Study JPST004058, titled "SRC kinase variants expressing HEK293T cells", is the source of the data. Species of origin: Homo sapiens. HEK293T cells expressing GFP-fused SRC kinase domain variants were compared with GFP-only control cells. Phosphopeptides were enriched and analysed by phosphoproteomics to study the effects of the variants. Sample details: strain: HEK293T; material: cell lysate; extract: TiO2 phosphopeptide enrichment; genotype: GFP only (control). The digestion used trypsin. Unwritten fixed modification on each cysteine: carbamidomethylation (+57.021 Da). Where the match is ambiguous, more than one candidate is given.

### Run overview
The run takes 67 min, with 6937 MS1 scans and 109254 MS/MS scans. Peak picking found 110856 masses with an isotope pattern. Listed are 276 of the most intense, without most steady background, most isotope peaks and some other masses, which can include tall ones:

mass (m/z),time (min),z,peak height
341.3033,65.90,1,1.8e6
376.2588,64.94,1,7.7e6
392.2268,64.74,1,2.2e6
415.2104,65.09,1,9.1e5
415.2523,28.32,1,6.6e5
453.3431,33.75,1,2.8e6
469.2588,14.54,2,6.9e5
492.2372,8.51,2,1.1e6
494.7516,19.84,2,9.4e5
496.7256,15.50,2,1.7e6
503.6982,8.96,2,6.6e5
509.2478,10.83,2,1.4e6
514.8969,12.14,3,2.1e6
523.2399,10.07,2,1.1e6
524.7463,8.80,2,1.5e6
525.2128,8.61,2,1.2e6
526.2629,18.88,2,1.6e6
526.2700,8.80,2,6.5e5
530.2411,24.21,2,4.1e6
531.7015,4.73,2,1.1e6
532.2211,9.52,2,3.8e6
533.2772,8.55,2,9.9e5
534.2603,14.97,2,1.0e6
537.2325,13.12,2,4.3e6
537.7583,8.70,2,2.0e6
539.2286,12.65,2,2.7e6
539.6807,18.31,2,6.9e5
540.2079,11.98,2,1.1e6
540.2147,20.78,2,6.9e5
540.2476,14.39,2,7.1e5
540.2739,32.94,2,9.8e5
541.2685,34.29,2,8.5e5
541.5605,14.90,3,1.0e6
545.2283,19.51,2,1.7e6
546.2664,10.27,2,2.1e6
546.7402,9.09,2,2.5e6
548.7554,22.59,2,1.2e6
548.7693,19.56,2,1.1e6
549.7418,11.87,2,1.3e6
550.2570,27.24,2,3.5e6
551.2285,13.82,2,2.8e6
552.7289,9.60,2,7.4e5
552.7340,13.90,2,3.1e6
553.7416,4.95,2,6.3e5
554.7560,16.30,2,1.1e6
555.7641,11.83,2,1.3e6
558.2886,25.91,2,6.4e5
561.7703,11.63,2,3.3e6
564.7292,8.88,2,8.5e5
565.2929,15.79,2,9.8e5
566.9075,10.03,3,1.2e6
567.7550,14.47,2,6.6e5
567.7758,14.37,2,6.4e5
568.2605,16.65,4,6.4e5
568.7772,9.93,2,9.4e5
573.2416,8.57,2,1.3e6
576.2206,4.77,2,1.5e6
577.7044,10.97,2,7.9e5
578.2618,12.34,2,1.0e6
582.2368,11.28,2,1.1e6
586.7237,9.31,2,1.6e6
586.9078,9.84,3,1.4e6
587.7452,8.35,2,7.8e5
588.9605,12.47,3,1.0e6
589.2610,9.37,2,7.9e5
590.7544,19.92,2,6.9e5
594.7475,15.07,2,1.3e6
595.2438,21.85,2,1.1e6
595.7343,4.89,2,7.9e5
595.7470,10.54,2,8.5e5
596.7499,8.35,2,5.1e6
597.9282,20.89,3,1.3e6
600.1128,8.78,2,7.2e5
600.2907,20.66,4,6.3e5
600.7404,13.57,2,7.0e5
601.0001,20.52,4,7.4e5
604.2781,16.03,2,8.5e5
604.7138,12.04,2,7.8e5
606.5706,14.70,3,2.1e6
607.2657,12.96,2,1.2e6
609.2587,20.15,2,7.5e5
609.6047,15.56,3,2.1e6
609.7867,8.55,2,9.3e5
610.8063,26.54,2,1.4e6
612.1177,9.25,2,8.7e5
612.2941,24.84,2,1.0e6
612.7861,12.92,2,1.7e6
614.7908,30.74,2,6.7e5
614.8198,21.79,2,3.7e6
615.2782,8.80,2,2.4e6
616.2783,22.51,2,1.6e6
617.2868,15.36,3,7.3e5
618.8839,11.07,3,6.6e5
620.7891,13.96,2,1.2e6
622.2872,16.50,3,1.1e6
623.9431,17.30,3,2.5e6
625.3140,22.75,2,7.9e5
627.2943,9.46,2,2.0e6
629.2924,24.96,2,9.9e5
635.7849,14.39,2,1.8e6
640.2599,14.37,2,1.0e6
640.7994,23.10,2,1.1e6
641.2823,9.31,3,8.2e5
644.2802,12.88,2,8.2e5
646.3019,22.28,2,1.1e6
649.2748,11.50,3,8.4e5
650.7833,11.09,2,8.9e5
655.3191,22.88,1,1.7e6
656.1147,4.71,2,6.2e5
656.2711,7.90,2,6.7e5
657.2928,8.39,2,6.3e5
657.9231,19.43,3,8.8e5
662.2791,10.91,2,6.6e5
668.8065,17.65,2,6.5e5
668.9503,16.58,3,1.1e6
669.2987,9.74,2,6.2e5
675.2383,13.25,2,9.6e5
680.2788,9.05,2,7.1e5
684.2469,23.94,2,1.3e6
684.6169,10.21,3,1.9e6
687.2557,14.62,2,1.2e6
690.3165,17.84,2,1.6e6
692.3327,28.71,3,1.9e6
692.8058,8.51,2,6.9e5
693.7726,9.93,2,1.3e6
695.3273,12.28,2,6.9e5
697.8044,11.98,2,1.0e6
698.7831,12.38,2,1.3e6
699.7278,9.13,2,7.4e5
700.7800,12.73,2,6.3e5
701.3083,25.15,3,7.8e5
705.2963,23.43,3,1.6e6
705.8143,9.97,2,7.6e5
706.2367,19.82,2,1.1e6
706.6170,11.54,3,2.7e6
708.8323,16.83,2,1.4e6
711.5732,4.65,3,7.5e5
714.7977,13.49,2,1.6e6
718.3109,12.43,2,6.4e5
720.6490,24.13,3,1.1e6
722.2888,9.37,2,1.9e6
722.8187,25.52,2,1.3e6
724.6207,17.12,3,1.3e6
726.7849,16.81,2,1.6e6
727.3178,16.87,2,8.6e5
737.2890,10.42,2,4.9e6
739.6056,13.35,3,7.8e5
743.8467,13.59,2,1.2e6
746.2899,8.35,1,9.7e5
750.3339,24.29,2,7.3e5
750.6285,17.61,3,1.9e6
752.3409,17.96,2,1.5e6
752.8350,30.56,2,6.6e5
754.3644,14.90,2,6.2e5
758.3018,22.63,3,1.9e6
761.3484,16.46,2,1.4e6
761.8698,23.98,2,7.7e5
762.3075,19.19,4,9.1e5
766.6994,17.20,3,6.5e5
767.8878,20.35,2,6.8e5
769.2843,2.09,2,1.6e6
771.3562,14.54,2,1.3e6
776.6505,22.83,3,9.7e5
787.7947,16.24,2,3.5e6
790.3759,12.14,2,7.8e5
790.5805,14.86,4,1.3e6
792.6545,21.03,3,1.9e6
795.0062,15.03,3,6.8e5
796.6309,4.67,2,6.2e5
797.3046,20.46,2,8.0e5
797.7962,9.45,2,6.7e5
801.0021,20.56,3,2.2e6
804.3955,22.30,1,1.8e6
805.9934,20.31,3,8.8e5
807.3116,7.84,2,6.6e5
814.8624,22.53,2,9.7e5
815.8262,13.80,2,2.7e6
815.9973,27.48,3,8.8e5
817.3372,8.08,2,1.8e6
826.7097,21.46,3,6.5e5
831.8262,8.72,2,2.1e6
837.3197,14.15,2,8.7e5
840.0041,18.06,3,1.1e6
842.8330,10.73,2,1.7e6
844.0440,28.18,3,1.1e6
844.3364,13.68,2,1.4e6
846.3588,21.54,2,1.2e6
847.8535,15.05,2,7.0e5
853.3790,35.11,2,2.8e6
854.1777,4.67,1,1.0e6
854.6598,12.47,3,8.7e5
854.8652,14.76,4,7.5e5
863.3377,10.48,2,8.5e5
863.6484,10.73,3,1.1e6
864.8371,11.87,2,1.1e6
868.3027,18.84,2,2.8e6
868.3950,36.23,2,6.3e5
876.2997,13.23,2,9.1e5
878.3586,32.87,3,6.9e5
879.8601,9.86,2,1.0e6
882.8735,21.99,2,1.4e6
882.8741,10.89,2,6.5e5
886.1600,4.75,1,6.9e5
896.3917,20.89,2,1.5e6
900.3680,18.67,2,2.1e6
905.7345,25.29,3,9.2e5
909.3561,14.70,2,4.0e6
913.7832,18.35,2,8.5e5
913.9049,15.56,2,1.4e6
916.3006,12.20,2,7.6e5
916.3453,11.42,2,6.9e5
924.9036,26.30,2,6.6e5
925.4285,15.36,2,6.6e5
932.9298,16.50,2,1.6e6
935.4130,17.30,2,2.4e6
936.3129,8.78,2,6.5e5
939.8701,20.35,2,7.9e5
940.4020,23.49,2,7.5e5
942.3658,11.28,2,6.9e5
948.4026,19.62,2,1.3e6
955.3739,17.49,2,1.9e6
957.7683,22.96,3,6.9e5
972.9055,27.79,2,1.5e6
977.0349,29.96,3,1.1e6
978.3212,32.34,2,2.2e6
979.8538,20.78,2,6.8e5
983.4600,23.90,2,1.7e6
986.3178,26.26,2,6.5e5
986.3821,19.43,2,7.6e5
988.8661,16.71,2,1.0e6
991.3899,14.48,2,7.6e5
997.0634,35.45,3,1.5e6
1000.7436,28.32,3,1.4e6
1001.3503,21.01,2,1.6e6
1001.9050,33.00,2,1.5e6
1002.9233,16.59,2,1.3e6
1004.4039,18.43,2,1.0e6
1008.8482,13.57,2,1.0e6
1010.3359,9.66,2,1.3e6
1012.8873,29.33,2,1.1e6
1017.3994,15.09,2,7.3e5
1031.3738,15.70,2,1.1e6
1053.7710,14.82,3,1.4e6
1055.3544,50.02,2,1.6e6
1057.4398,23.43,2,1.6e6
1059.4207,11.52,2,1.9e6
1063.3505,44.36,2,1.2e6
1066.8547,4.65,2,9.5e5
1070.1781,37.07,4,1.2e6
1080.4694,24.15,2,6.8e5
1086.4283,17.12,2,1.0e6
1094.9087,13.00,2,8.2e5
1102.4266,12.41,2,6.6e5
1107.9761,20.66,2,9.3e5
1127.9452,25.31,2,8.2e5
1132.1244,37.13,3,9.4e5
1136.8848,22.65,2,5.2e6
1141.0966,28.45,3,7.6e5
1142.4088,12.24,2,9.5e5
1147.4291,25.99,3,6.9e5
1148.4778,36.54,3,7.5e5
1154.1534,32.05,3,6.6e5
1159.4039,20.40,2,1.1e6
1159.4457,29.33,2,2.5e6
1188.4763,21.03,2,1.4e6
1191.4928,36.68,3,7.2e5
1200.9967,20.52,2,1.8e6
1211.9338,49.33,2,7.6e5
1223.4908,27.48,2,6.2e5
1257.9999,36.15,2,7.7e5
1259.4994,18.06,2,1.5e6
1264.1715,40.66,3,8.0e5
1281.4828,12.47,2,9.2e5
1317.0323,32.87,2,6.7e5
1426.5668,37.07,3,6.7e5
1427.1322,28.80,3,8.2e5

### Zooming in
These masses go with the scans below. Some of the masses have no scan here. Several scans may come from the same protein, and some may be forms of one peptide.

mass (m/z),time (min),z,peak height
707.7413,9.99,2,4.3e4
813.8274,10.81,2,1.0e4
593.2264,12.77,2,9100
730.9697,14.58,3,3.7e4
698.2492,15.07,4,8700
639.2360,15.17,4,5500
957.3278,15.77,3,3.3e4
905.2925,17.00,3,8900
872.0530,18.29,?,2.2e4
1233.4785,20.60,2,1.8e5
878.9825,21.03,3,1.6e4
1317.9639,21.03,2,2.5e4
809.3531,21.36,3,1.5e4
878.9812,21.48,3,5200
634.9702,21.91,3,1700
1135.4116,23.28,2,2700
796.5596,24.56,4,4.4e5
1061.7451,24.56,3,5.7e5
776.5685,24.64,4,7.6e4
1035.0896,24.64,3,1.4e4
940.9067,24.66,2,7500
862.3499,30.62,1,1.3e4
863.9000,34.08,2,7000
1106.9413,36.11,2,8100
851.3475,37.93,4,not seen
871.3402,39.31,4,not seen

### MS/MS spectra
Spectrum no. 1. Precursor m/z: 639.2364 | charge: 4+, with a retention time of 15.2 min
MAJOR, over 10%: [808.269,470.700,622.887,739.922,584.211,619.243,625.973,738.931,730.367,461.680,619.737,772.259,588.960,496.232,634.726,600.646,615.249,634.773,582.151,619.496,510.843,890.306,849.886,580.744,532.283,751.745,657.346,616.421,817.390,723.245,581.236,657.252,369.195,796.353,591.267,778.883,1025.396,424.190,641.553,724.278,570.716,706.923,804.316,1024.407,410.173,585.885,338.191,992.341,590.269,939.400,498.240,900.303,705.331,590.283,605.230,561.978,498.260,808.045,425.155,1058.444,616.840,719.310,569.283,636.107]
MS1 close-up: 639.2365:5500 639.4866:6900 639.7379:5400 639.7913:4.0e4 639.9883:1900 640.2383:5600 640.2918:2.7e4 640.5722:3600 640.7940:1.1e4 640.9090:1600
Peak annotations:
461.680 → y(7)-NH3++
584.211 → y(14)+++
590.269 → y(4)
605.230 → y(10)-NH3++
634.726 → prec-H2O++++
657.252 → y(11)++
719.310 → y(5)
804.316 → b(7)
808.269 → b(14)++
939.400 → y(7)
Assignment: NSDRSEDGY[+79.9663]HSDGDYGEHDYR
Match confidence: 0.65
Competing matches: NSDRSEDGYHS[+79.9663]DGDYGEHDYR (0.20)
Protein: RNA-binding protein 5 (RBM5, P52756)

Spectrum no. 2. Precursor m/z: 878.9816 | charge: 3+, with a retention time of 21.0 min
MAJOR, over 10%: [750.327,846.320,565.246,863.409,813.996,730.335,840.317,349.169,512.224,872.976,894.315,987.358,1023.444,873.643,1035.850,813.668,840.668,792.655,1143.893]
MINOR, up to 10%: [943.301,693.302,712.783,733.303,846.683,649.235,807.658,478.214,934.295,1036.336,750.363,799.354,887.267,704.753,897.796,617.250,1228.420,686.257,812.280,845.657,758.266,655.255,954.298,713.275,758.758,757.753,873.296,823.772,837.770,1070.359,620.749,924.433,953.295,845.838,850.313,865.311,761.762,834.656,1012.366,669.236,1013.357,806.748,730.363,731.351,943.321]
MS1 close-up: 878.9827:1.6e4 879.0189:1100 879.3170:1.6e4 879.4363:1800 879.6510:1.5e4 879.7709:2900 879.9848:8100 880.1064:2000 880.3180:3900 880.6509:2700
Peak annotations:
349.169 → y(3)
478.214 → y(4)
512.224 → y(9)++
565.246 → y(5)
617.250 → b(5)
620.749 → y(11)++
649.235 → b(11)-H3PO4++
655.255 → y(12)-H3PO4++
693.302 → y(6)
712.783 → y(13)-H3PO4++
730.335 → b(6)
733.303 → y(7)-NH3
750.327 → y(7)
757.753 → b(13)-H3PO4++
761.762 → y(13)++
799.354 → b(7)-H3PO4
806.748 → b(13)++
812.280 → y(14)++
837.770 → b(14)-H3PO4++
846.320 → prec-H3PO4+++
863.409 → y(8)
872.976 → prec-H2O+++
873.296 → prec-NH3+++
894.315 → b(15)-H3PO4++
934.295 → b(15)-H2O++
943.301 → b(15)++
953.295 → y(16)++
1012.366 → b(8)
1023.444 → y(9)
1035.850 → b(17)++
1070.359 → b(18)-H2O++
1143.893 → b(19)++
1228.420 → b(10)
Assignment: ERDSELS[+79.9663]DTDS[+79.9663]GCCLGQSESDK
Match confidence: 0.85
Competing matches: ERDSELS[+79.9663]DT[+79.9663]DSGCCLGQSESDK (0.05)
Protein: E3 ubiquitin-protein ligase UHRF1 (UHRF1, Q96T88)

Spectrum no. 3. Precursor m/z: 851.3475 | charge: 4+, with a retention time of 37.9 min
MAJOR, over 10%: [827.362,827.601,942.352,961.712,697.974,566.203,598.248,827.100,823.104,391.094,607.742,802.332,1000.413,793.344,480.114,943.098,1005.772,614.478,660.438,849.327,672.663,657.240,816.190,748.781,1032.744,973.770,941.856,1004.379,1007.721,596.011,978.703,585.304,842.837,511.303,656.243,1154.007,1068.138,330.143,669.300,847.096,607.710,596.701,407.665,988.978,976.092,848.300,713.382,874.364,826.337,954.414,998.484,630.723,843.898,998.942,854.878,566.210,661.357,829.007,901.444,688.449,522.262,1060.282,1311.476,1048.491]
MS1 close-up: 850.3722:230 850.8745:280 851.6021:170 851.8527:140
Peak annotations:
391.094 → b(3)
407.665 → b(7)-H3PO4++
522.262 → y(4)
596.701 → b(10)-H2O++
656.243 → b(11)++
697.974 → y(18)+++
847.096 → prec-NH3++++
901.444 → y(7)
954.414 → y(16)++
1154.007 → y(20)++
1311.476 → b(11)
Assignment: CDDSPRT[+79.9663]PSNTPSAEADWS[+79.9663]PGLELHPDYK
Match confidence: 0.45
Competing matches: CDDS[+79.9663]PRTPSNTPSAEADWS[+79.9663]PGLELHPDYK (0.25); CDDSPRTPS[+79.9663]NTPSAEADWS[+79.9663]PGLELHPDYK (0.05)
Protein: Deoxynucleoside triphosphate triphosphohydrolase SAMHD1 (SAMHD1, Q9Y3Z3), if the peptide is right

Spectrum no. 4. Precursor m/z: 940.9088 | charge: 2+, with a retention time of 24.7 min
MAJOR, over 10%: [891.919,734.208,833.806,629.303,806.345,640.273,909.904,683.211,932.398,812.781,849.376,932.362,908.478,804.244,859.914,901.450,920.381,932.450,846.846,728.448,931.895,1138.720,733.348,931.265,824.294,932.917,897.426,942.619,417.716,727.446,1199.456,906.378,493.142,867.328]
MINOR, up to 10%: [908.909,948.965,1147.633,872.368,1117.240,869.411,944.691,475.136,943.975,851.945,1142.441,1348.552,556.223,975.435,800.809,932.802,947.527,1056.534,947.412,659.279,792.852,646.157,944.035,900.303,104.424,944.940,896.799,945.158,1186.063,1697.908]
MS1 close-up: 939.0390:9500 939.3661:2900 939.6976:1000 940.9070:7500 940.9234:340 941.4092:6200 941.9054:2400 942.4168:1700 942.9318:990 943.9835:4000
Peak annotations:
891.919 → prec-H3PO4++
906.378 → b(8)
908.909 → prec-CH4SO++
931.895 → prec-H2O++
932.398 → prec-NH3++
975.435 → y(8)
1142.441 → y(9)
1199.456 → y(10)
1348.552 → b(12)
Assignment: IERPGEGS[+79.9663]PMVDNPM[+15.9949]R
Match confidence: 0.85
Protein: E3 ubiquitin-protein ligase UHRF1 (UHRF1, Q96T88)

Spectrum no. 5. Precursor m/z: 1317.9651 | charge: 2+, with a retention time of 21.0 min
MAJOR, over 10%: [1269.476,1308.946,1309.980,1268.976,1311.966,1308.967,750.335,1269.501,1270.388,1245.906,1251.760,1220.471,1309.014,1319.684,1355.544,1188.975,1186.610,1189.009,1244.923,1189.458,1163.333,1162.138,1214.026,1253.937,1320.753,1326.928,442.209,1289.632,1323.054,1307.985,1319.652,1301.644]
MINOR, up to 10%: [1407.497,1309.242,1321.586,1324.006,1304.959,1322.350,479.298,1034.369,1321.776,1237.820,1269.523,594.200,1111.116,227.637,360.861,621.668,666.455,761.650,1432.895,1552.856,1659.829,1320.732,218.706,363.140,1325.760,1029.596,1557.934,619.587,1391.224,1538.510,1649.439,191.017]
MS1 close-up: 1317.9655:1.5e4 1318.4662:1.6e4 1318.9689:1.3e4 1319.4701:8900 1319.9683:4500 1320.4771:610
Peak annotations:
750.335 → y(7)
1034.369 → y(18)++
1244.923 → b(21)++
1268.976 → prec-H3PO4++
1269.476 → prec-H3PO4++ isotope
1308.967 → prec-H2O++
1407.497 → y(12)
Assignment: ERDS[+79.9663]ELSDTDS[+79.9663]GCCLGQSESDK
Match confidence: 0.15
Competing matches: ERDSELS[+79.9663]DTDS[+79.9663]GCCLGQSESDK (0.10); ERDS[+79.9663]ELSDTDSGCCLGQSES[+79.9663]DK (0.05); ERDSELS[+79.9663]DTDSGCCLGQSES[+79.9663]DK (0.05)
Protein: E3 ubiquitin-protein ligase UHRF1 (UHRF1, Q96T88), if the peptide is right

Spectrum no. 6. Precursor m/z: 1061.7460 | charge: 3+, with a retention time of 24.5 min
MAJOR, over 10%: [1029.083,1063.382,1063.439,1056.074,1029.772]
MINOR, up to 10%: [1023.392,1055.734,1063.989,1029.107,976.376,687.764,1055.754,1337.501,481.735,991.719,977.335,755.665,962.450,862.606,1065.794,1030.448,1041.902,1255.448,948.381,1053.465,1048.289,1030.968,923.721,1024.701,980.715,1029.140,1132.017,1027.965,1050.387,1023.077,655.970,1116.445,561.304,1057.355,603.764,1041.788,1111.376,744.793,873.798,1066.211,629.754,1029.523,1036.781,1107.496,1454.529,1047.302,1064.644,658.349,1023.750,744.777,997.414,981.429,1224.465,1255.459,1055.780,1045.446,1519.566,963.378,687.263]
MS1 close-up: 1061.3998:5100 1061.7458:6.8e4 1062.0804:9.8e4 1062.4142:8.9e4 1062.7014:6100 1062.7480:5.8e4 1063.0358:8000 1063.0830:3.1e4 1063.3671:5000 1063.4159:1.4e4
Peak annotations:
481.735 → y(8)++
561.304 → y(4)
629.754 → y(10)++
687.263 → y(11)++
744.777 → y(12)++
962.450 → y(8)
963.378 → b(16)++
1023.392 → y(17)++
1029.083 → prec-H3PO4+++
1055.734 → prec-H2O+++
1056.074 → prec-NH3+++
1111.376 → b(18)++
1116.445 → y(19)++
1224.465 → y(21)-H3PO4++
1337.501 → y(22)++
1454.529 → b(24)++
Assignment: WAHDKFS[+79.9663]GEEGEIEDDES[+79.9663]GTENREEK
Match confidence: 0.90
Protein: Thyroid hormone receptor-associated protein 3 (THRAP3, Q9Y2W1)

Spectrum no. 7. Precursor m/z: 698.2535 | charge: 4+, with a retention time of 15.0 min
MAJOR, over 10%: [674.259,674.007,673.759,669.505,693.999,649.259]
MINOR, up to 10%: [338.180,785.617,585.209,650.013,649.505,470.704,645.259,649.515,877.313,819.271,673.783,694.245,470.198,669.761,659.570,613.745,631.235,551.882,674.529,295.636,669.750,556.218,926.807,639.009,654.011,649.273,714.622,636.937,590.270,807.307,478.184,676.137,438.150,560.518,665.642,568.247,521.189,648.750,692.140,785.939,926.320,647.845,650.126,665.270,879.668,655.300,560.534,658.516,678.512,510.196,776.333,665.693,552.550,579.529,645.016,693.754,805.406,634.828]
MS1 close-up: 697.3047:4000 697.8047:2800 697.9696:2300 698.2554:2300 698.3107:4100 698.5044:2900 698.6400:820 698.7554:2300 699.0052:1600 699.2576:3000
Peak annotations:
295.636 → y(4)++
338.180 → y(2)
438.150 → b(3)
470.198 → y(7)++
556.218 → y(9)++
560.518 → b(13)+++
579.529 → b(14)+++
590.270 → y(4)
613.745 → y(10)++
673.759 → prec-H3PO4++++
674.007 → prec-H3PO4++++ isotope
674.259 → prec-H3PO4++++ 2nd isotope
693.754 → prec-H2O++++
693.999 → prec-NH3++++
694.245 → prec-NH3++++ isotope
776.333 → y(6)
877.313 → b(15)-H3PO4++
926.320 → b(15)++
Assignment: RNS[+79.9663]DRSEDGYHS[+79.9663]DGDYGEHDYR
Match confidence: 0.30
Competing matches: RNS[+79.9663]DRS[+79.9663]EDGYHSDGDYGEHDYR (0.15); RNSDRS[+79.9663]EDGYHS[+79.9663]DGDYGEHDYR (0.15); RNSDRSEDGY[+79.9663]HS[+79.9663]DGDYGEHDYR (0.15)
Protein: RNA-binding protein 5 (RBM5, P52756), if the peptide is right

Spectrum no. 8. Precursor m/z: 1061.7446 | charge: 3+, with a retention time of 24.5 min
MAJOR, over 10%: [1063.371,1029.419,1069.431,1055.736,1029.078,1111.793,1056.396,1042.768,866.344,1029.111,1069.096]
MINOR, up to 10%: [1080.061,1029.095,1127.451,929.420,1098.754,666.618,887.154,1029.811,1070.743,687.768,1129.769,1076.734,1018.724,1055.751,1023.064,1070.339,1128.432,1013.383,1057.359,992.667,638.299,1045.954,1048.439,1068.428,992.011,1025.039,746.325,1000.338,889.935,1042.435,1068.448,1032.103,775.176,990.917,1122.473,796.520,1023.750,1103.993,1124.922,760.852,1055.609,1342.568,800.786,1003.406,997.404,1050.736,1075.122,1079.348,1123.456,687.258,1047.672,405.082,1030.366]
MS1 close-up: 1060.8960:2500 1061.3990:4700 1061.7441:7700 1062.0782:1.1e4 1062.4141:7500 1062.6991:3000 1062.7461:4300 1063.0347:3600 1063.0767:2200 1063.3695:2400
Peak annotations:
638.299 → b(5)
929.420 → b(8)
1029.078 → prec-H3PO4+++
1029.419 → prec-H3PO4+++ isotope
1042.435 → y(8)
1055.736 → prec-H2O+++
1063.371 → y(17)++
Assignment: WAHDKFSGEEGEIEDDES[+79.9663]GT[+79.9663]ENREEK
Match confidence: 0.40
Competing matches: WAHDKFS[+79.9663]GEEGEIEDDES[+79.9663]GTENREEK (0.10); WAHDKFS[+79.9663]GEEGEIEDDESGT[+79.9663]ENREEK (0.05)
Protein: Thyroid hormone receptor-associated protein 3 (THRAP3, Q9Y2W1), if the peptide is right

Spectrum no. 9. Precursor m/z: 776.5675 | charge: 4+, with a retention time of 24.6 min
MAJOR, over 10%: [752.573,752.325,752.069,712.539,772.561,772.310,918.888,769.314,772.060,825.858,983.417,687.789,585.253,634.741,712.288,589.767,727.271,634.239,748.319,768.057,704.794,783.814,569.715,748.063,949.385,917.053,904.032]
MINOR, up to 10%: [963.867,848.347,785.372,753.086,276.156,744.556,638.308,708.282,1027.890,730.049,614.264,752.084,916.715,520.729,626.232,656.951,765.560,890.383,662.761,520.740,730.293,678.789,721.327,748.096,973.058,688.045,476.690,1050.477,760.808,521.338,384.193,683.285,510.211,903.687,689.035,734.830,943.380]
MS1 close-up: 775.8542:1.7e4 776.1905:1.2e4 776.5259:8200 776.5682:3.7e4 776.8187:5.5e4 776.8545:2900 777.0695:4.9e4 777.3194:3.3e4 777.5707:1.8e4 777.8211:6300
Against scan 6, the neutral mass is about 79.98 Da lighter. Moved by the same mass, divided by the ion's charge: that scan's y(10)++ to 589.767, y(12)++ to 704.794, y(17)++ to 983.417.
Peak annotations:
276.156 → y(2)
476.690 → b(7)++
510.211 → b(4)
520.729 → b(9)-H3PO4++
569.715 → b(9)++
585.253 → b(10)-H3PO4++
589.767 → y(10)++
634.239 → b(10)++
634.741 → b(10)++ isotope
638.308 → b(5)
662.761 → b(11)++
704.794 → y(12)++
712.288 → y(24)++++
712.539 → y(24)++++ isotope
727.271 → b(12)++
730.049 → y(25)++++
730.293 → y(25)++++ isotope
734.830 → b(13)-H3PO4++
752.069 → prec-H3PO4++++
752.325 → prec-H3PO4++++ isotope
752.573 → prec-H3PO4++++ 2nd isotope
760.808 → y(13)-NH3++
769.314 → y(13)++
772.060 → prec-H2O++++
772.310 → prec-NH3++++
772.561 → prec-NH3++++ isotope
783.814 → b(13)++
785.372 → b(6)
825.858 → y(14)++
848.347 → b(14)++
890.383 → y(15)++
903.687 → y(23)+++
918.888 → y(16)++
943.380 → b(24)+++
949.385 → y(24)+++
973.058 → y(25)+++
983.417 → y(17)++
1027.890 → b(17)++
Assignment: WAHDKFS[+79.9663]GEEGEIEDDESGTENREEK
Match confidence: 0.99
Protein: Thyroid hormone receptor-associated protein 3 (THRAP3, Q9Y2W1)

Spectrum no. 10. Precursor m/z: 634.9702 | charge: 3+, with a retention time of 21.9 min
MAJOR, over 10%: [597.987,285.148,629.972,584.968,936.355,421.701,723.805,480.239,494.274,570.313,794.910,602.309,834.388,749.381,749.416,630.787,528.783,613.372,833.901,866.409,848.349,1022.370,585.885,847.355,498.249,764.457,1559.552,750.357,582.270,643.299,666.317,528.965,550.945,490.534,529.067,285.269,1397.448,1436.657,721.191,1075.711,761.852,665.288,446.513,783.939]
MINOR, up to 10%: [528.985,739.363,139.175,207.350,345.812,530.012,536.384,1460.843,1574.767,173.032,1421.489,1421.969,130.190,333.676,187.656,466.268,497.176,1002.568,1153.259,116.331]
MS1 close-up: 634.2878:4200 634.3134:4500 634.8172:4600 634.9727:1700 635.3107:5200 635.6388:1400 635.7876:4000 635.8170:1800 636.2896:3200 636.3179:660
Peak annotations: none made
Assignment: not identified

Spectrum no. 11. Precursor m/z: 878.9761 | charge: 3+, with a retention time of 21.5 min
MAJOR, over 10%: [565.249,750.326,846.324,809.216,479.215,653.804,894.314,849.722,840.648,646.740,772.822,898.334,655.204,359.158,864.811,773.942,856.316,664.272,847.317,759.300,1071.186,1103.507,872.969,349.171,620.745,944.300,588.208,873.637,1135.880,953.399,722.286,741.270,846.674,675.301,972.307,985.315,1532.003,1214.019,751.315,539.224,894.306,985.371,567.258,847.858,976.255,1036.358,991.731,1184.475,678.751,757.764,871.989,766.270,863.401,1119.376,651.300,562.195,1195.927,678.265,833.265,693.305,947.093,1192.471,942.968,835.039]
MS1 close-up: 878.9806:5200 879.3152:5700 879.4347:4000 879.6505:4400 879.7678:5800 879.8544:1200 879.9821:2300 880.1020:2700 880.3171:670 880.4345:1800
Peak annotations:
349.171 → y(3)
565.249 → y(5)
620.745 → y(11)++
664.272 → y(12)++
675.301 → y(6)-H2O
693.305 → y(6)
750.326 → y(7)
757.764 → b(13)-H3PO4++
846.324 → prec-H3PO4+++
863.401 → y(8)
872.969 → prec-H2O+++
894.314 → b(15)-H3PO4++
1195.927 → b(21)-H3PO4++
Assignment: ERDS[+79.9663]ELS[+79.9663]DTDSGCCLGQSESDK
Match confidence: 0.30
Competing matches: ERDSELS[+79.9663]DTDS[+79.9663]GCCLGQSESDK (0.15); ERDS[+79.9663]ELSDTDS[+79.9663]GCCLGQSESDK (0.15); ERDS[+79.9663]ELSDT[+79.9663]DSGCCLGQSESDK (0.10)
Protein: E3 ubiquitin-protein ligase UHRF1 (UHRF1, Q96T88), if the peptide is right

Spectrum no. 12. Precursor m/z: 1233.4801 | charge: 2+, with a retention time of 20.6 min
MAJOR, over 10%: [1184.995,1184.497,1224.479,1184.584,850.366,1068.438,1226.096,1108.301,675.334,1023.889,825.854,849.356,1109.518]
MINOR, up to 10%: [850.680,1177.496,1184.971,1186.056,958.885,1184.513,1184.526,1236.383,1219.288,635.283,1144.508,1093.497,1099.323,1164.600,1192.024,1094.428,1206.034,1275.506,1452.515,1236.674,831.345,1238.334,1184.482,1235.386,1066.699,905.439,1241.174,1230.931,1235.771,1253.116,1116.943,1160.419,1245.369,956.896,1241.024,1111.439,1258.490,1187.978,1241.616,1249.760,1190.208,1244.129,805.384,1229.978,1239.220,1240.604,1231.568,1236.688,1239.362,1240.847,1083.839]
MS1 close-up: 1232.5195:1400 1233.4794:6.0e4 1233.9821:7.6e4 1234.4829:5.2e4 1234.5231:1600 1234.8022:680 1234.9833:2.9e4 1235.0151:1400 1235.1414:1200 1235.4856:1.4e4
Peak annotations:
675.334 → y(5)
831.345 → b(8)-H2O
849.356 → b(8)
905.439 → y(7)
958.885 → y(16)++
1111.439 → y(9)-H2O
1160.419 → b(20)++
1184.482 → prec-H3PO4++
1224.479 → prec-H2O++
1258.490 → y(10)
Assignment: FSGEEGEIEDDES[+79.9663]GTENREEK
Match confidence: 0.70
Competing matches: FSGEEGEIEDDESGT[+79.9663]ENREEK (0.15)
Protein: Thyroid hormone receptor-associated protein 3 (THRAP3, Q9Y2W1)

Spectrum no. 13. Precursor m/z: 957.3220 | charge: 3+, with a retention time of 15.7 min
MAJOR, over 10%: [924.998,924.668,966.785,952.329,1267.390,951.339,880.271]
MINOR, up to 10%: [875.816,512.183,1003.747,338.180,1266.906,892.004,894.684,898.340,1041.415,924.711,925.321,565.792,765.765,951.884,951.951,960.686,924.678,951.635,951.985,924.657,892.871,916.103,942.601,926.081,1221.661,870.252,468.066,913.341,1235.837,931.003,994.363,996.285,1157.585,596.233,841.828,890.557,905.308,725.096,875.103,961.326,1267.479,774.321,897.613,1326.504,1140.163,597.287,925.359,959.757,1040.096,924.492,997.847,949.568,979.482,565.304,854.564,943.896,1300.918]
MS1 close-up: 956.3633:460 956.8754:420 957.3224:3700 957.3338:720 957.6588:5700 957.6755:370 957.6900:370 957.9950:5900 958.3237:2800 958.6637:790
Peak annotations: none made
Assignment: unknown

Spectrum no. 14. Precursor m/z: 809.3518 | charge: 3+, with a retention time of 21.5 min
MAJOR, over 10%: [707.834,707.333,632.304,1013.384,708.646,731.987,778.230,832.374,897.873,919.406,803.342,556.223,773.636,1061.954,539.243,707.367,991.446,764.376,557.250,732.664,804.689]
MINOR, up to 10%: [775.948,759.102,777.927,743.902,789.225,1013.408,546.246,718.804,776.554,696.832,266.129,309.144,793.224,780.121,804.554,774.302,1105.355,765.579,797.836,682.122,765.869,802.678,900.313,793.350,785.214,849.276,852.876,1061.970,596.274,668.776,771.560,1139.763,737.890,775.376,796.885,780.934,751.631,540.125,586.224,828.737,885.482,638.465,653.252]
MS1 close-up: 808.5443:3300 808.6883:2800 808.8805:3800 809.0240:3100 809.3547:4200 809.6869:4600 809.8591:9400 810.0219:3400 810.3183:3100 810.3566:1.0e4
Peak annotations:
546.246 → y(11)++
632.304 → y(6)
707.333 → y(14)++
707.834 → y(14)++ isotope
718.804 → b(13)++
797.836 → b(15)++
803.342 → prec-H2O+++
832.374 → y(8)
897.873 → b(17)++
900.313 → b(8)
919.406 → y(9)
1013.384 → b(9)
Assignment: GSKS[+79.9663]EDSELPPQTASEAPSEGSR
Match confidence: 0.35
Competing matches: GS[+79.9663]KSEDSELPPQTASEAPSEGSR (0.30); GSKSEDS[+79.9663]ELPPQTASEAPSEGSR (0.20)
Protein: SH3 and PX domain-containing protein 2A (SH3PXD2A, Q5TCZ1)

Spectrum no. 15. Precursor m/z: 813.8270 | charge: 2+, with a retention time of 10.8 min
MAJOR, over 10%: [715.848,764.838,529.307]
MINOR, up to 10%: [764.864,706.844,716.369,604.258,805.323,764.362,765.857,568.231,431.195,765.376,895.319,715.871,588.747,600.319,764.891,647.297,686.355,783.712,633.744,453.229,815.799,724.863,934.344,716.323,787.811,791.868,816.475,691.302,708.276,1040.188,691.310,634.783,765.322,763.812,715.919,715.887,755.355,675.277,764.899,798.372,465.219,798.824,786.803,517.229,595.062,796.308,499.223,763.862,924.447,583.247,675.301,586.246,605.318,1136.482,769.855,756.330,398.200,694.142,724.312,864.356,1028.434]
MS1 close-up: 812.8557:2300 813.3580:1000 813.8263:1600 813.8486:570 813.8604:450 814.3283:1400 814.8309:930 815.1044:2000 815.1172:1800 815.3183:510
Peak annotations:
517.229 → b(6)-H2O
529.307 → y(4)
604.258 → b(7)-H2O
633.744 → y(11)++
675.301 → b(8)-H2O
764.838 → prec-H3PO4++
765.322 → y(6)-H3PO4
805.323 → prec-NH3++
934.344 → y(7)
Assignment: SSSVSSSAAS[+79.9663]S[+79.9663]PERK
Match confidence: 0.80
Protein: PH-interacting protein (PHIP, Q8WWQ0), if the peptide is right

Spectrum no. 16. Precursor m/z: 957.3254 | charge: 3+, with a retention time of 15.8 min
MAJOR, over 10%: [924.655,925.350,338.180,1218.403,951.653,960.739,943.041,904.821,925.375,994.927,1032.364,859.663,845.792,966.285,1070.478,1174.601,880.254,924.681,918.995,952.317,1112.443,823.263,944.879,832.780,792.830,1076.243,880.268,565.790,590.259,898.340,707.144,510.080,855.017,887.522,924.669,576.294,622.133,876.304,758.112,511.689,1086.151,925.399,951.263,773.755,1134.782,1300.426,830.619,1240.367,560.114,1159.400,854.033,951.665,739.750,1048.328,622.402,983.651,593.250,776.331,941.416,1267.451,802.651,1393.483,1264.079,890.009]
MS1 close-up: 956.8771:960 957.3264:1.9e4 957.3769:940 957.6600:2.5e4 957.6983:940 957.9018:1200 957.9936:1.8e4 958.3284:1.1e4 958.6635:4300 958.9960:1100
Peak annotations:
338.180 → y(2)
511.689 → b(8)-H3PO4++
590.259 → y(4)
773.755 → b(12)-H3PO4++
776.331 → y(6)
880.254 → b(13)++
924.669 → prec-H3PO4+++
951.653 → prec-NH3+++
966.285 → b(15)++
1032.364 → y(17)-H3PO4++
1159.400 → y(18)++
1300.426 → y(20)++
1393.483 → y(11)
Assignment: RNS[+79.9663]DRS[+79.9663]EDGYHS[+79.9663]DGDYGEHDYR
Match confidence: 0.70
Competing matches: RNS[+79.9663]DRSEDGY[+79.9663]HS[+79.9663]DGDYGEHDYR (0.15); RNSDRS[+79.9663]EDGY[+79.9663]HS[+79.9663]DGDYGEHDYR (0.05); RNS[+79.9663]DRS[+79.9663]EDGY[+79.9663]HSDGDYGEHDYR (0.05)
Protein: RNA-binding protein 5 (RBM5, P52756)

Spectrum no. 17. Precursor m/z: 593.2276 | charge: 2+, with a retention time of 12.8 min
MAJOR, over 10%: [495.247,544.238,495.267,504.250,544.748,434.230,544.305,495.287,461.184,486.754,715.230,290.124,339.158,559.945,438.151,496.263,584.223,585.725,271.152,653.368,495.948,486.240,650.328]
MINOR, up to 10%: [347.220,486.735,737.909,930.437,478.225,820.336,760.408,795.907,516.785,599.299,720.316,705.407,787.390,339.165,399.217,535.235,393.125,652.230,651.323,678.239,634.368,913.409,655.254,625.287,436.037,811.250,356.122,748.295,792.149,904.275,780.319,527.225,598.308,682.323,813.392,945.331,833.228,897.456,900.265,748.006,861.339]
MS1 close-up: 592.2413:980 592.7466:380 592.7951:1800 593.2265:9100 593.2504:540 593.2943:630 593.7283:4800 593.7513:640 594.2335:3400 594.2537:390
Peak annotations:
271.152 → b(2)
434.230 → y(4)
438.151 → b(3)
544.238 → prec-H3PO4++
584.223 → prec-H2O++
650.328 → y(6)-H3PO4
748.295 → y(6)
Assignment: RNS[+79.9663]S[+79.9663]FSTAR
Match confidence: 0.50
Competing matches: RNS[+79.9663]SFS[+79.9663]TAR (0.30); RNS[+79.9663]SFST[+79.9663]AR (0.10)
Protein: SH3 and PX domain-containing protein 2A (SH3PXD2A, Q5TCZ1)

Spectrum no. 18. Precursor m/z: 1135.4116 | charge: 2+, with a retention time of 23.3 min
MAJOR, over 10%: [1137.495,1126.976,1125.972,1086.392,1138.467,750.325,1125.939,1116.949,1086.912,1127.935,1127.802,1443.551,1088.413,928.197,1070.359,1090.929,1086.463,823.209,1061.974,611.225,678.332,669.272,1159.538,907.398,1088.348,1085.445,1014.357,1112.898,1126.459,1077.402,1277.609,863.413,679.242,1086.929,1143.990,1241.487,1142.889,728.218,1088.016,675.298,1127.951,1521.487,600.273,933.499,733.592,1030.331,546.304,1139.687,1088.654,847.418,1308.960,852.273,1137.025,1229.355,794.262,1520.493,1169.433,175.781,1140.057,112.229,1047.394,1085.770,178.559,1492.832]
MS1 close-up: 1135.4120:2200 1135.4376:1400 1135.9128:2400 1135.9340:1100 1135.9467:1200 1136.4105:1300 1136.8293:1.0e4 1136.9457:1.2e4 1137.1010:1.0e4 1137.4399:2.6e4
Peak annotations:
675.298 → y(6)-H2O
750.325 → y(7)
863.413 → y(8)
1030.331 → b(9)
1229.355 → b(11)-H2O
1520.493 → b(13)
1521.487 → b(13) isotope
Assignment: DSELSDTDS[+79.9663]GCCLGQSESDK
Match confidence: 0.25
Competing matches: DSELS[+79.9663]DTDSGCCLGQSESDK (0.20); DS[+79.9663]ELSDTDSGCCLGQSESDK (0.05); DSELSDT[+79.9663]DSGCCLGQSESDK (0.05)
Protein: E3 ubiquitin-protein ligase UHRF1 (UHRF1, Q96T88), if the peptide is right

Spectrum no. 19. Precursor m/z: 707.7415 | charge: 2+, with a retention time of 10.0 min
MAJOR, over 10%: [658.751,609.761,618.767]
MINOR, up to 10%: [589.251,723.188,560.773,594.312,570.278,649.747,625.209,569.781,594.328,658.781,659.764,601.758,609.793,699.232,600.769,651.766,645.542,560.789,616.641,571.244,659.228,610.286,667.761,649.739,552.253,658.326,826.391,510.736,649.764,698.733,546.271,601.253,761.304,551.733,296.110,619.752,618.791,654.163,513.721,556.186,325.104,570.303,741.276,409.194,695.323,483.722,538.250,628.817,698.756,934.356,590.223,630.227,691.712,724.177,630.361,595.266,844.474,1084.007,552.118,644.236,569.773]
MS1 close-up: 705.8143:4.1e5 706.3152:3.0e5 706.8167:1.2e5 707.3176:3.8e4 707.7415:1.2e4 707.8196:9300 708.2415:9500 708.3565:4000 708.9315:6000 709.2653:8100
Peak annotations:
296.110 → a(2)
409.194 → y(3)-NH3
556.186 → b(4)-H3PO4
594.312 → y(5)
654.163 → b(4)
658.751 → prec-H3PO4++
698.733 → prec-H2O++
699.232 → prec-NH3++
723.188 → b(5)-H3PO4
761.304 → y(6)
826.391 → y(7)-H3PO4
Assignment: S[+79.9663]RS[+79.9663]YS[+79.9663]PAHNR
Match confidence: 0.45
Competing matches: S[+79.9663]RSY[+79.9663]S[+79.9663]PAHNR (0.05)
Protein: Thyroid hormone receptor-associated protein 3 (THRAP3, Q9Y2W1), if the peptide is right

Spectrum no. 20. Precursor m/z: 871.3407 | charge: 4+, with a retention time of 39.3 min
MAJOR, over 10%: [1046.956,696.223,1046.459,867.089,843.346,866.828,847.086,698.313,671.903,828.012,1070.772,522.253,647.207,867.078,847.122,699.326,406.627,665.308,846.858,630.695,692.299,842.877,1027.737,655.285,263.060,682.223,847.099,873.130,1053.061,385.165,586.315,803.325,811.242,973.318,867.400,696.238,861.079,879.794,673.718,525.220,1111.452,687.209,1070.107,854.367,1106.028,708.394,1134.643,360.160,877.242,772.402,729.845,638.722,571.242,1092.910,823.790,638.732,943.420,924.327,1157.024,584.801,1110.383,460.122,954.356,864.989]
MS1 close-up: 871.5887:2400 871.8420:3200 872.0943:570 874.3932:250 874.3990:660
Peak annotations:
460.122 → b(4)-H3PO4
522.253 → y(4)
584.801 → y(10)++
687.209 → b(11)-H2O++
696.223 → b(11)++
772.402 → y(6)
811.242 → b(6)
823.790 → b(14)++
846.858 → prec-H3PO4++++
854.367 → y(14)++
866.828 → prec-H2O++++
867.078 → prec-NH3++++
879.794 → b(15)-NH3++
943.420 → y(24)+++
1046.459 → y(18)++
1046.956 → y(18)++ isotope
Assignment: CDDS[+79.9663]PRT[+79.9663]PSNTPSAEADWS[+79.9663]PGLELHPDYK
Match confidence: 0.20
Competing matches: CDDS[+79.9663]PRTPS[+79.9663]NTPSAEADWS[+79.9663]PGLELHPDYK (0.05); CDDS[+79.9663]PRTPSNT[+79.9663]PSAEADWS[+79.9663]PGLELHPDYK (0.05)
Protein: Deoxynucleoside triphosphate triphosphohydrolase SAMHD1 (SAMHD1, Q9Y3Z3), if the peptide is right

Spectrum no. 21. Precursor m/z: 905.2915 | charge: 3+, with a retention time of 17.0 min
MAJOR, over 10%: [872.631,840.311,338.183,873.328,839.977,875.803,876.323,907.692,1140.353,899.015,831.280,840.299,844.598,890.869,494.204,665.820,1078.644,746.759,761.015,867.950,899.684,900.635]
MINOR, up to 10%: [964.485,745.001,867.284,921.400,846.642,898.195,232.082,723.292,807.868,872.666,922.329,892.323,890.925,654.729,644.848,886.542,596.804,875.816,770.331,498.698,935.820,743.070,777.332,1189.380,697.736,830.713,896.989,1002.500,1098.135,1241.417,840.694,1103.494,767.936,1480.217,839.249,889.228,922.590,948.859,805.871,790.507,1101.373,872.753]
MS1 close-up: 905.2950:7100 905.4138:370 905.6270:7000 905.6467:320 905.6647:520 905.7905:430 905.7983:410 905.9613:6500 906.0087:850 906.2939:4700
Peak annotations:
338.183 → y(2)
830.713 → b(13)++
839.249 → b(14)-H3PO4++
867.284 → y(14)-NH3++
872.631 → prec-H3PO4+++
875.816 → y(14)++
876.323 → y(14)++ isotope
921.400 → y(7)-H2O
948.859 → y(16)-H3PO4++
Assignment: NS[+79.9663]DRS[+79.9663]EDGYHS[+79.9663]DGDYGEHDYR
Match confidence: 0.35
Competing matches: NS[+79.9663]DRS[+79.9663]EDGY[+79.9663]HSDGDYGEHDYR (0.15)
Protein: RNA-binding protein 5 (RBM5, P52756), if the peptide is right

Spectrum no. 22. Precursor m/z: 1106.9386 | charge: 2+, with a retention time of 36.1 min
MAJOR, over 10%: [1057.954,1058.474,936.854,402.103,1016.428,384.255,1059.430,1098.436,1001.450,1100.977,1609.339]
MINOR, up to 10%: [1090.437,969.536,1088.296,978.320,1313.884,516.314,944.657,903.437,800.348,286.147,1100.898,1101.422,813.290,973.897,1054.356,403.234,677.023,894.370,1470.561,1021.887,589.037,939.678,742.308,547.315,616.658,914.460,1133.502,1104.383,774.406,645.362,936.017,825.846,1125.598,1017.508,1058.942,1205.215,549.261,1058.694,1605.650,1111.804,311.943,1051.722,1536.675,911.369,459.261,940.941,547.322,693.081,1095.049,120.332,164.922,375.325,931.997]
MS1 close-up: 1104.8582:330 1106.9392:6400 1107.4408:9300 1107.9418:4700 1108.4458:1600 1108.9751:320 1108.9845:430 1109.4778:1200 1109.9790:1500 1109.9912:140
Peak annotations:
286.147 → y(2)-H2O
403.234 → y(3)
516.314 → y(4)
645.362 → y(5)
742.308 → b(7)
774.406 → y(6)
903.437 → y(7)
1021.887 → y(17)++
1057.954 → prec-H3PO4++
1098.436 → prec-NH3++
1470.561 → b(14)-H3PO4
Assignment: GLVAAY[+79.9663]SGDS[+79.9663]DNEEELVER
Match confidence: 0.55
Competing matches: GLVAAYS[+79.9663]GDS[+79.9663]DNEEELVER (0.25); GLVAAY[+79.9663]S[+79.9663]GDSDNEEELVER (0.10)
Protein: RNA-binding protein 5 (RBM5, P52756)

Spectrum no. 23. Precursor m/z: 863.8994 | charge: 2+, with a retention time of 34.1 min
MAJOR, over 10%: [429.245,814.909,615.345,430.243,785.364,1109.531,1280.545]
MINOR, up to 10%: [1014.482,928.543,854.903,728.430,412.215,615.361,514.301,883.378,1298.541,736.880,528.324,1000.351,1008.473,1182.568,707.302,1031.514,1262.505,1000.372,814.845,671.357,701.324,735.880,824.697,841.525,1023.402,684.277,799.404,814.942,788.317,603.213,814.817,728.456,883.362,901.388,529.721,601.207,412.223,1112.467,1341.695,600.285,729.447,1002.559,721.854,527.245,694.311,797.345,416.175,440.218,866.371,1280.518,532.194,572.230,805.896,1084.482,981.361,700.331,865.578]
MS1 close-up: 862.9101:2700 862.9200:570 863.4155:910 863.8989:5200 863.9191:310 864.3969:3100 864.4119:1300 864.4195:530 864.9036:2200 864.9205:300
Peak annotations:
412.215 → y(4)-NH3
416.175 → b(5)
429.245 → y(4)
528.324 → y(5)
572.230 → b(7)-H3PO4
615.345 → y(6)
671.357 → y(14)-H3PO4++
728.430 → y(7)
735.880 → y(15)-H3PO4++
788.317 → b(9)-H3PO4
814.909 → prec-H3PO4++
841.525 → y(8)
854.903 → prec-H2O++
901.388 → b(10)-H3PO4
928.543 → y(9)
981.361 → b(10)-H2O
1014.482 → b(11)-H3PO4
1112.467 → b(11)
1280.545 → b(13)-H2O
1298.541 → b(13)
1341.695 → y(14)-H3PO4
Assignment: ASEGAS[+79.9663]SESLLSVPGQK
Match confidence: 0.60
Competing matches: ASEGASS[+79.9663]ESLLSVPGQK (0.35)
Protein: DmX-like protein 2 (DMXL2, Q8TDJ6)

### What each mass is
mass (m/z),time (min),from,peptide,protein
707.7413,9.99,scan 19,S[+79.9663]RS[+79.9663]YS[+79.9663]PAHNR (only a guess),"THRAP3, if the peptide is right"
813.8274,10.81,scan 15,SSSVSSSAAS[+79.9663]S[+79.9663]PERK (uncertain),"PHIP, if the peptide is right"
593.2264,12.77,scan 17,RNS[+79.9663]S[+79.9663]FSTAR (site uncertain),SH3PXD2A
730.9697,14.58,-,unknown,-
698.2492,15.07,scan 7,RNS[+79.9663]DRSEDGYHS[+79.9663]DGDYGEHDYR (only a guess),"RBM5, if the peptide is right"
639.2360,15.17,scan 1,NSDRSEDGY[+79.9663]HSDGDYGEHDYR (site uncertain),RBM5
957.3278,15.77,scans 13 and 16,RNS[+79.9663]DRS[+79.9663]EDGYHS[+79.9663]DGDYGEHDYR (site uncertain),RBM5
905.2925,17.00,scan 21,NS[+79.9663]DRS[+79.9663]EDGYHS[+79.9663]DGDYGEHDYR (only a guess),"RBM5, if the peptide is right"
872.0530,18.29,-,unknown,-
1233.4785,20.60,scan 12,FSGEEGEIEDDES[+79.9663]GTENREEK (site uncertain),THRAP3
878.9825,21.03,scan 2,ERDSELS[+79.9663]DTDS[+79.9663]GCCLGQSESDK (site uncertain),UHRF1
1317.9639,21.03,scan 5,ERDS[+79.9663]ELSDTDS[+79.9663]GCCLGQSESDK (only a guess),"UHRF1, if the peptide is right"
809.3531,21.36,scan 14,GSKS[+79.9663]EDSELPPQTASEAPSEGSR (site uncertain),SH3PXD2A
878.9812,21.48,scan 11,ERDS[+79.9663]ELS[+79.9663]DTDSGCCLGQSESDK (only a guess),"UHRF1, if the peptide is right"
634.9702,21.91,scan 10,unknown,-
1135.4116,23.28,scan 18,DSELSDTDS[+79.9663]GCCLGQSESDK (only a guess),"UHRF1, if the peptide is right"
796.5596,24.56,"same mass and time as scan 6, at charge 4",WAHDKFS[+79.9663]GEEGEIEDDES[+79.9663]GTENREEK,THRAP3
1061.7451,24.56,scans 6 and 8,WAHDKFS[+79.9663]GEEGEIEDDES[+79.9663]GTENREEK,THRAP3
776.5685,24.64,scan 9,WAHDKFS[+79.9663]GEEGEIEDDESGTENREEK,THRAP3
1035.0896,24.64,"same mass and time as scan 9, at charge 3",WAHDKFS[+79.9663]GEEGEIEDDESGTENREEK,THRAP3
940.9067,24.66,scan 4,IERPGEGS[+79.9663]PMVDNPM[+15.9949]R,UHRF1
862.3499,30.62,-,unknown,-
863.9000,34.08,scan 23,ASEGAS[+79.9663]SESLLSVPGQK (site uncertain),DMXL2
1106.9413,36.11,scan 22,GLVAAY[+79.9663]SGDS[+79.9663]DNEEELVER (site uncertain),RBM5
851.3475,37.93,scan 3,CDDSPRT[+79.9663]PSNTPSAEADWS[+79.9663]PGLELHPDYK (only a guess),"SAMHD1, if the peptide is right"
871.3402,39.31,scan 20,CDDS[+79.9663]PRT[+79.9663]PSNTPSAEADWS[+79.9663]PGLELHPDYK (only a guess),"SAMHD1, if the peptide is right"

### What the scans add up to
- Scans 1, 16 and 22: 3 peptides of RNA-binding protein 5 (RBM5, P52756). These scans cover residues 67-88 and 615-633 of its 815 residues. Scans 7 and 21 may belong here too.
- Scans 2 and 4: 2 peptides of E3 ubiquitin-protein ligase UHRF1 (UHRF1, Q96T88). These scans cover residues 85-106 and 280-295 of its 793 residues. Scans 5, 11 and 18 may belong here too.
- Scans 6, 9 and 12: 2 peptides of Thyroid hormone receptor-associated protein 3 (THRAP3, Q9Y2W1). These scans cover residues 922-947 of its 955 residues. Scans 8 and 19 may belong here too.
- Scans 14 and 17: 2 peptides of SH3 and PX domain-containing protein 2A (SH3PXD2A, Q5TCZ1). These scans cover residues 794-816 and 1014-1022 of its 1133 residues.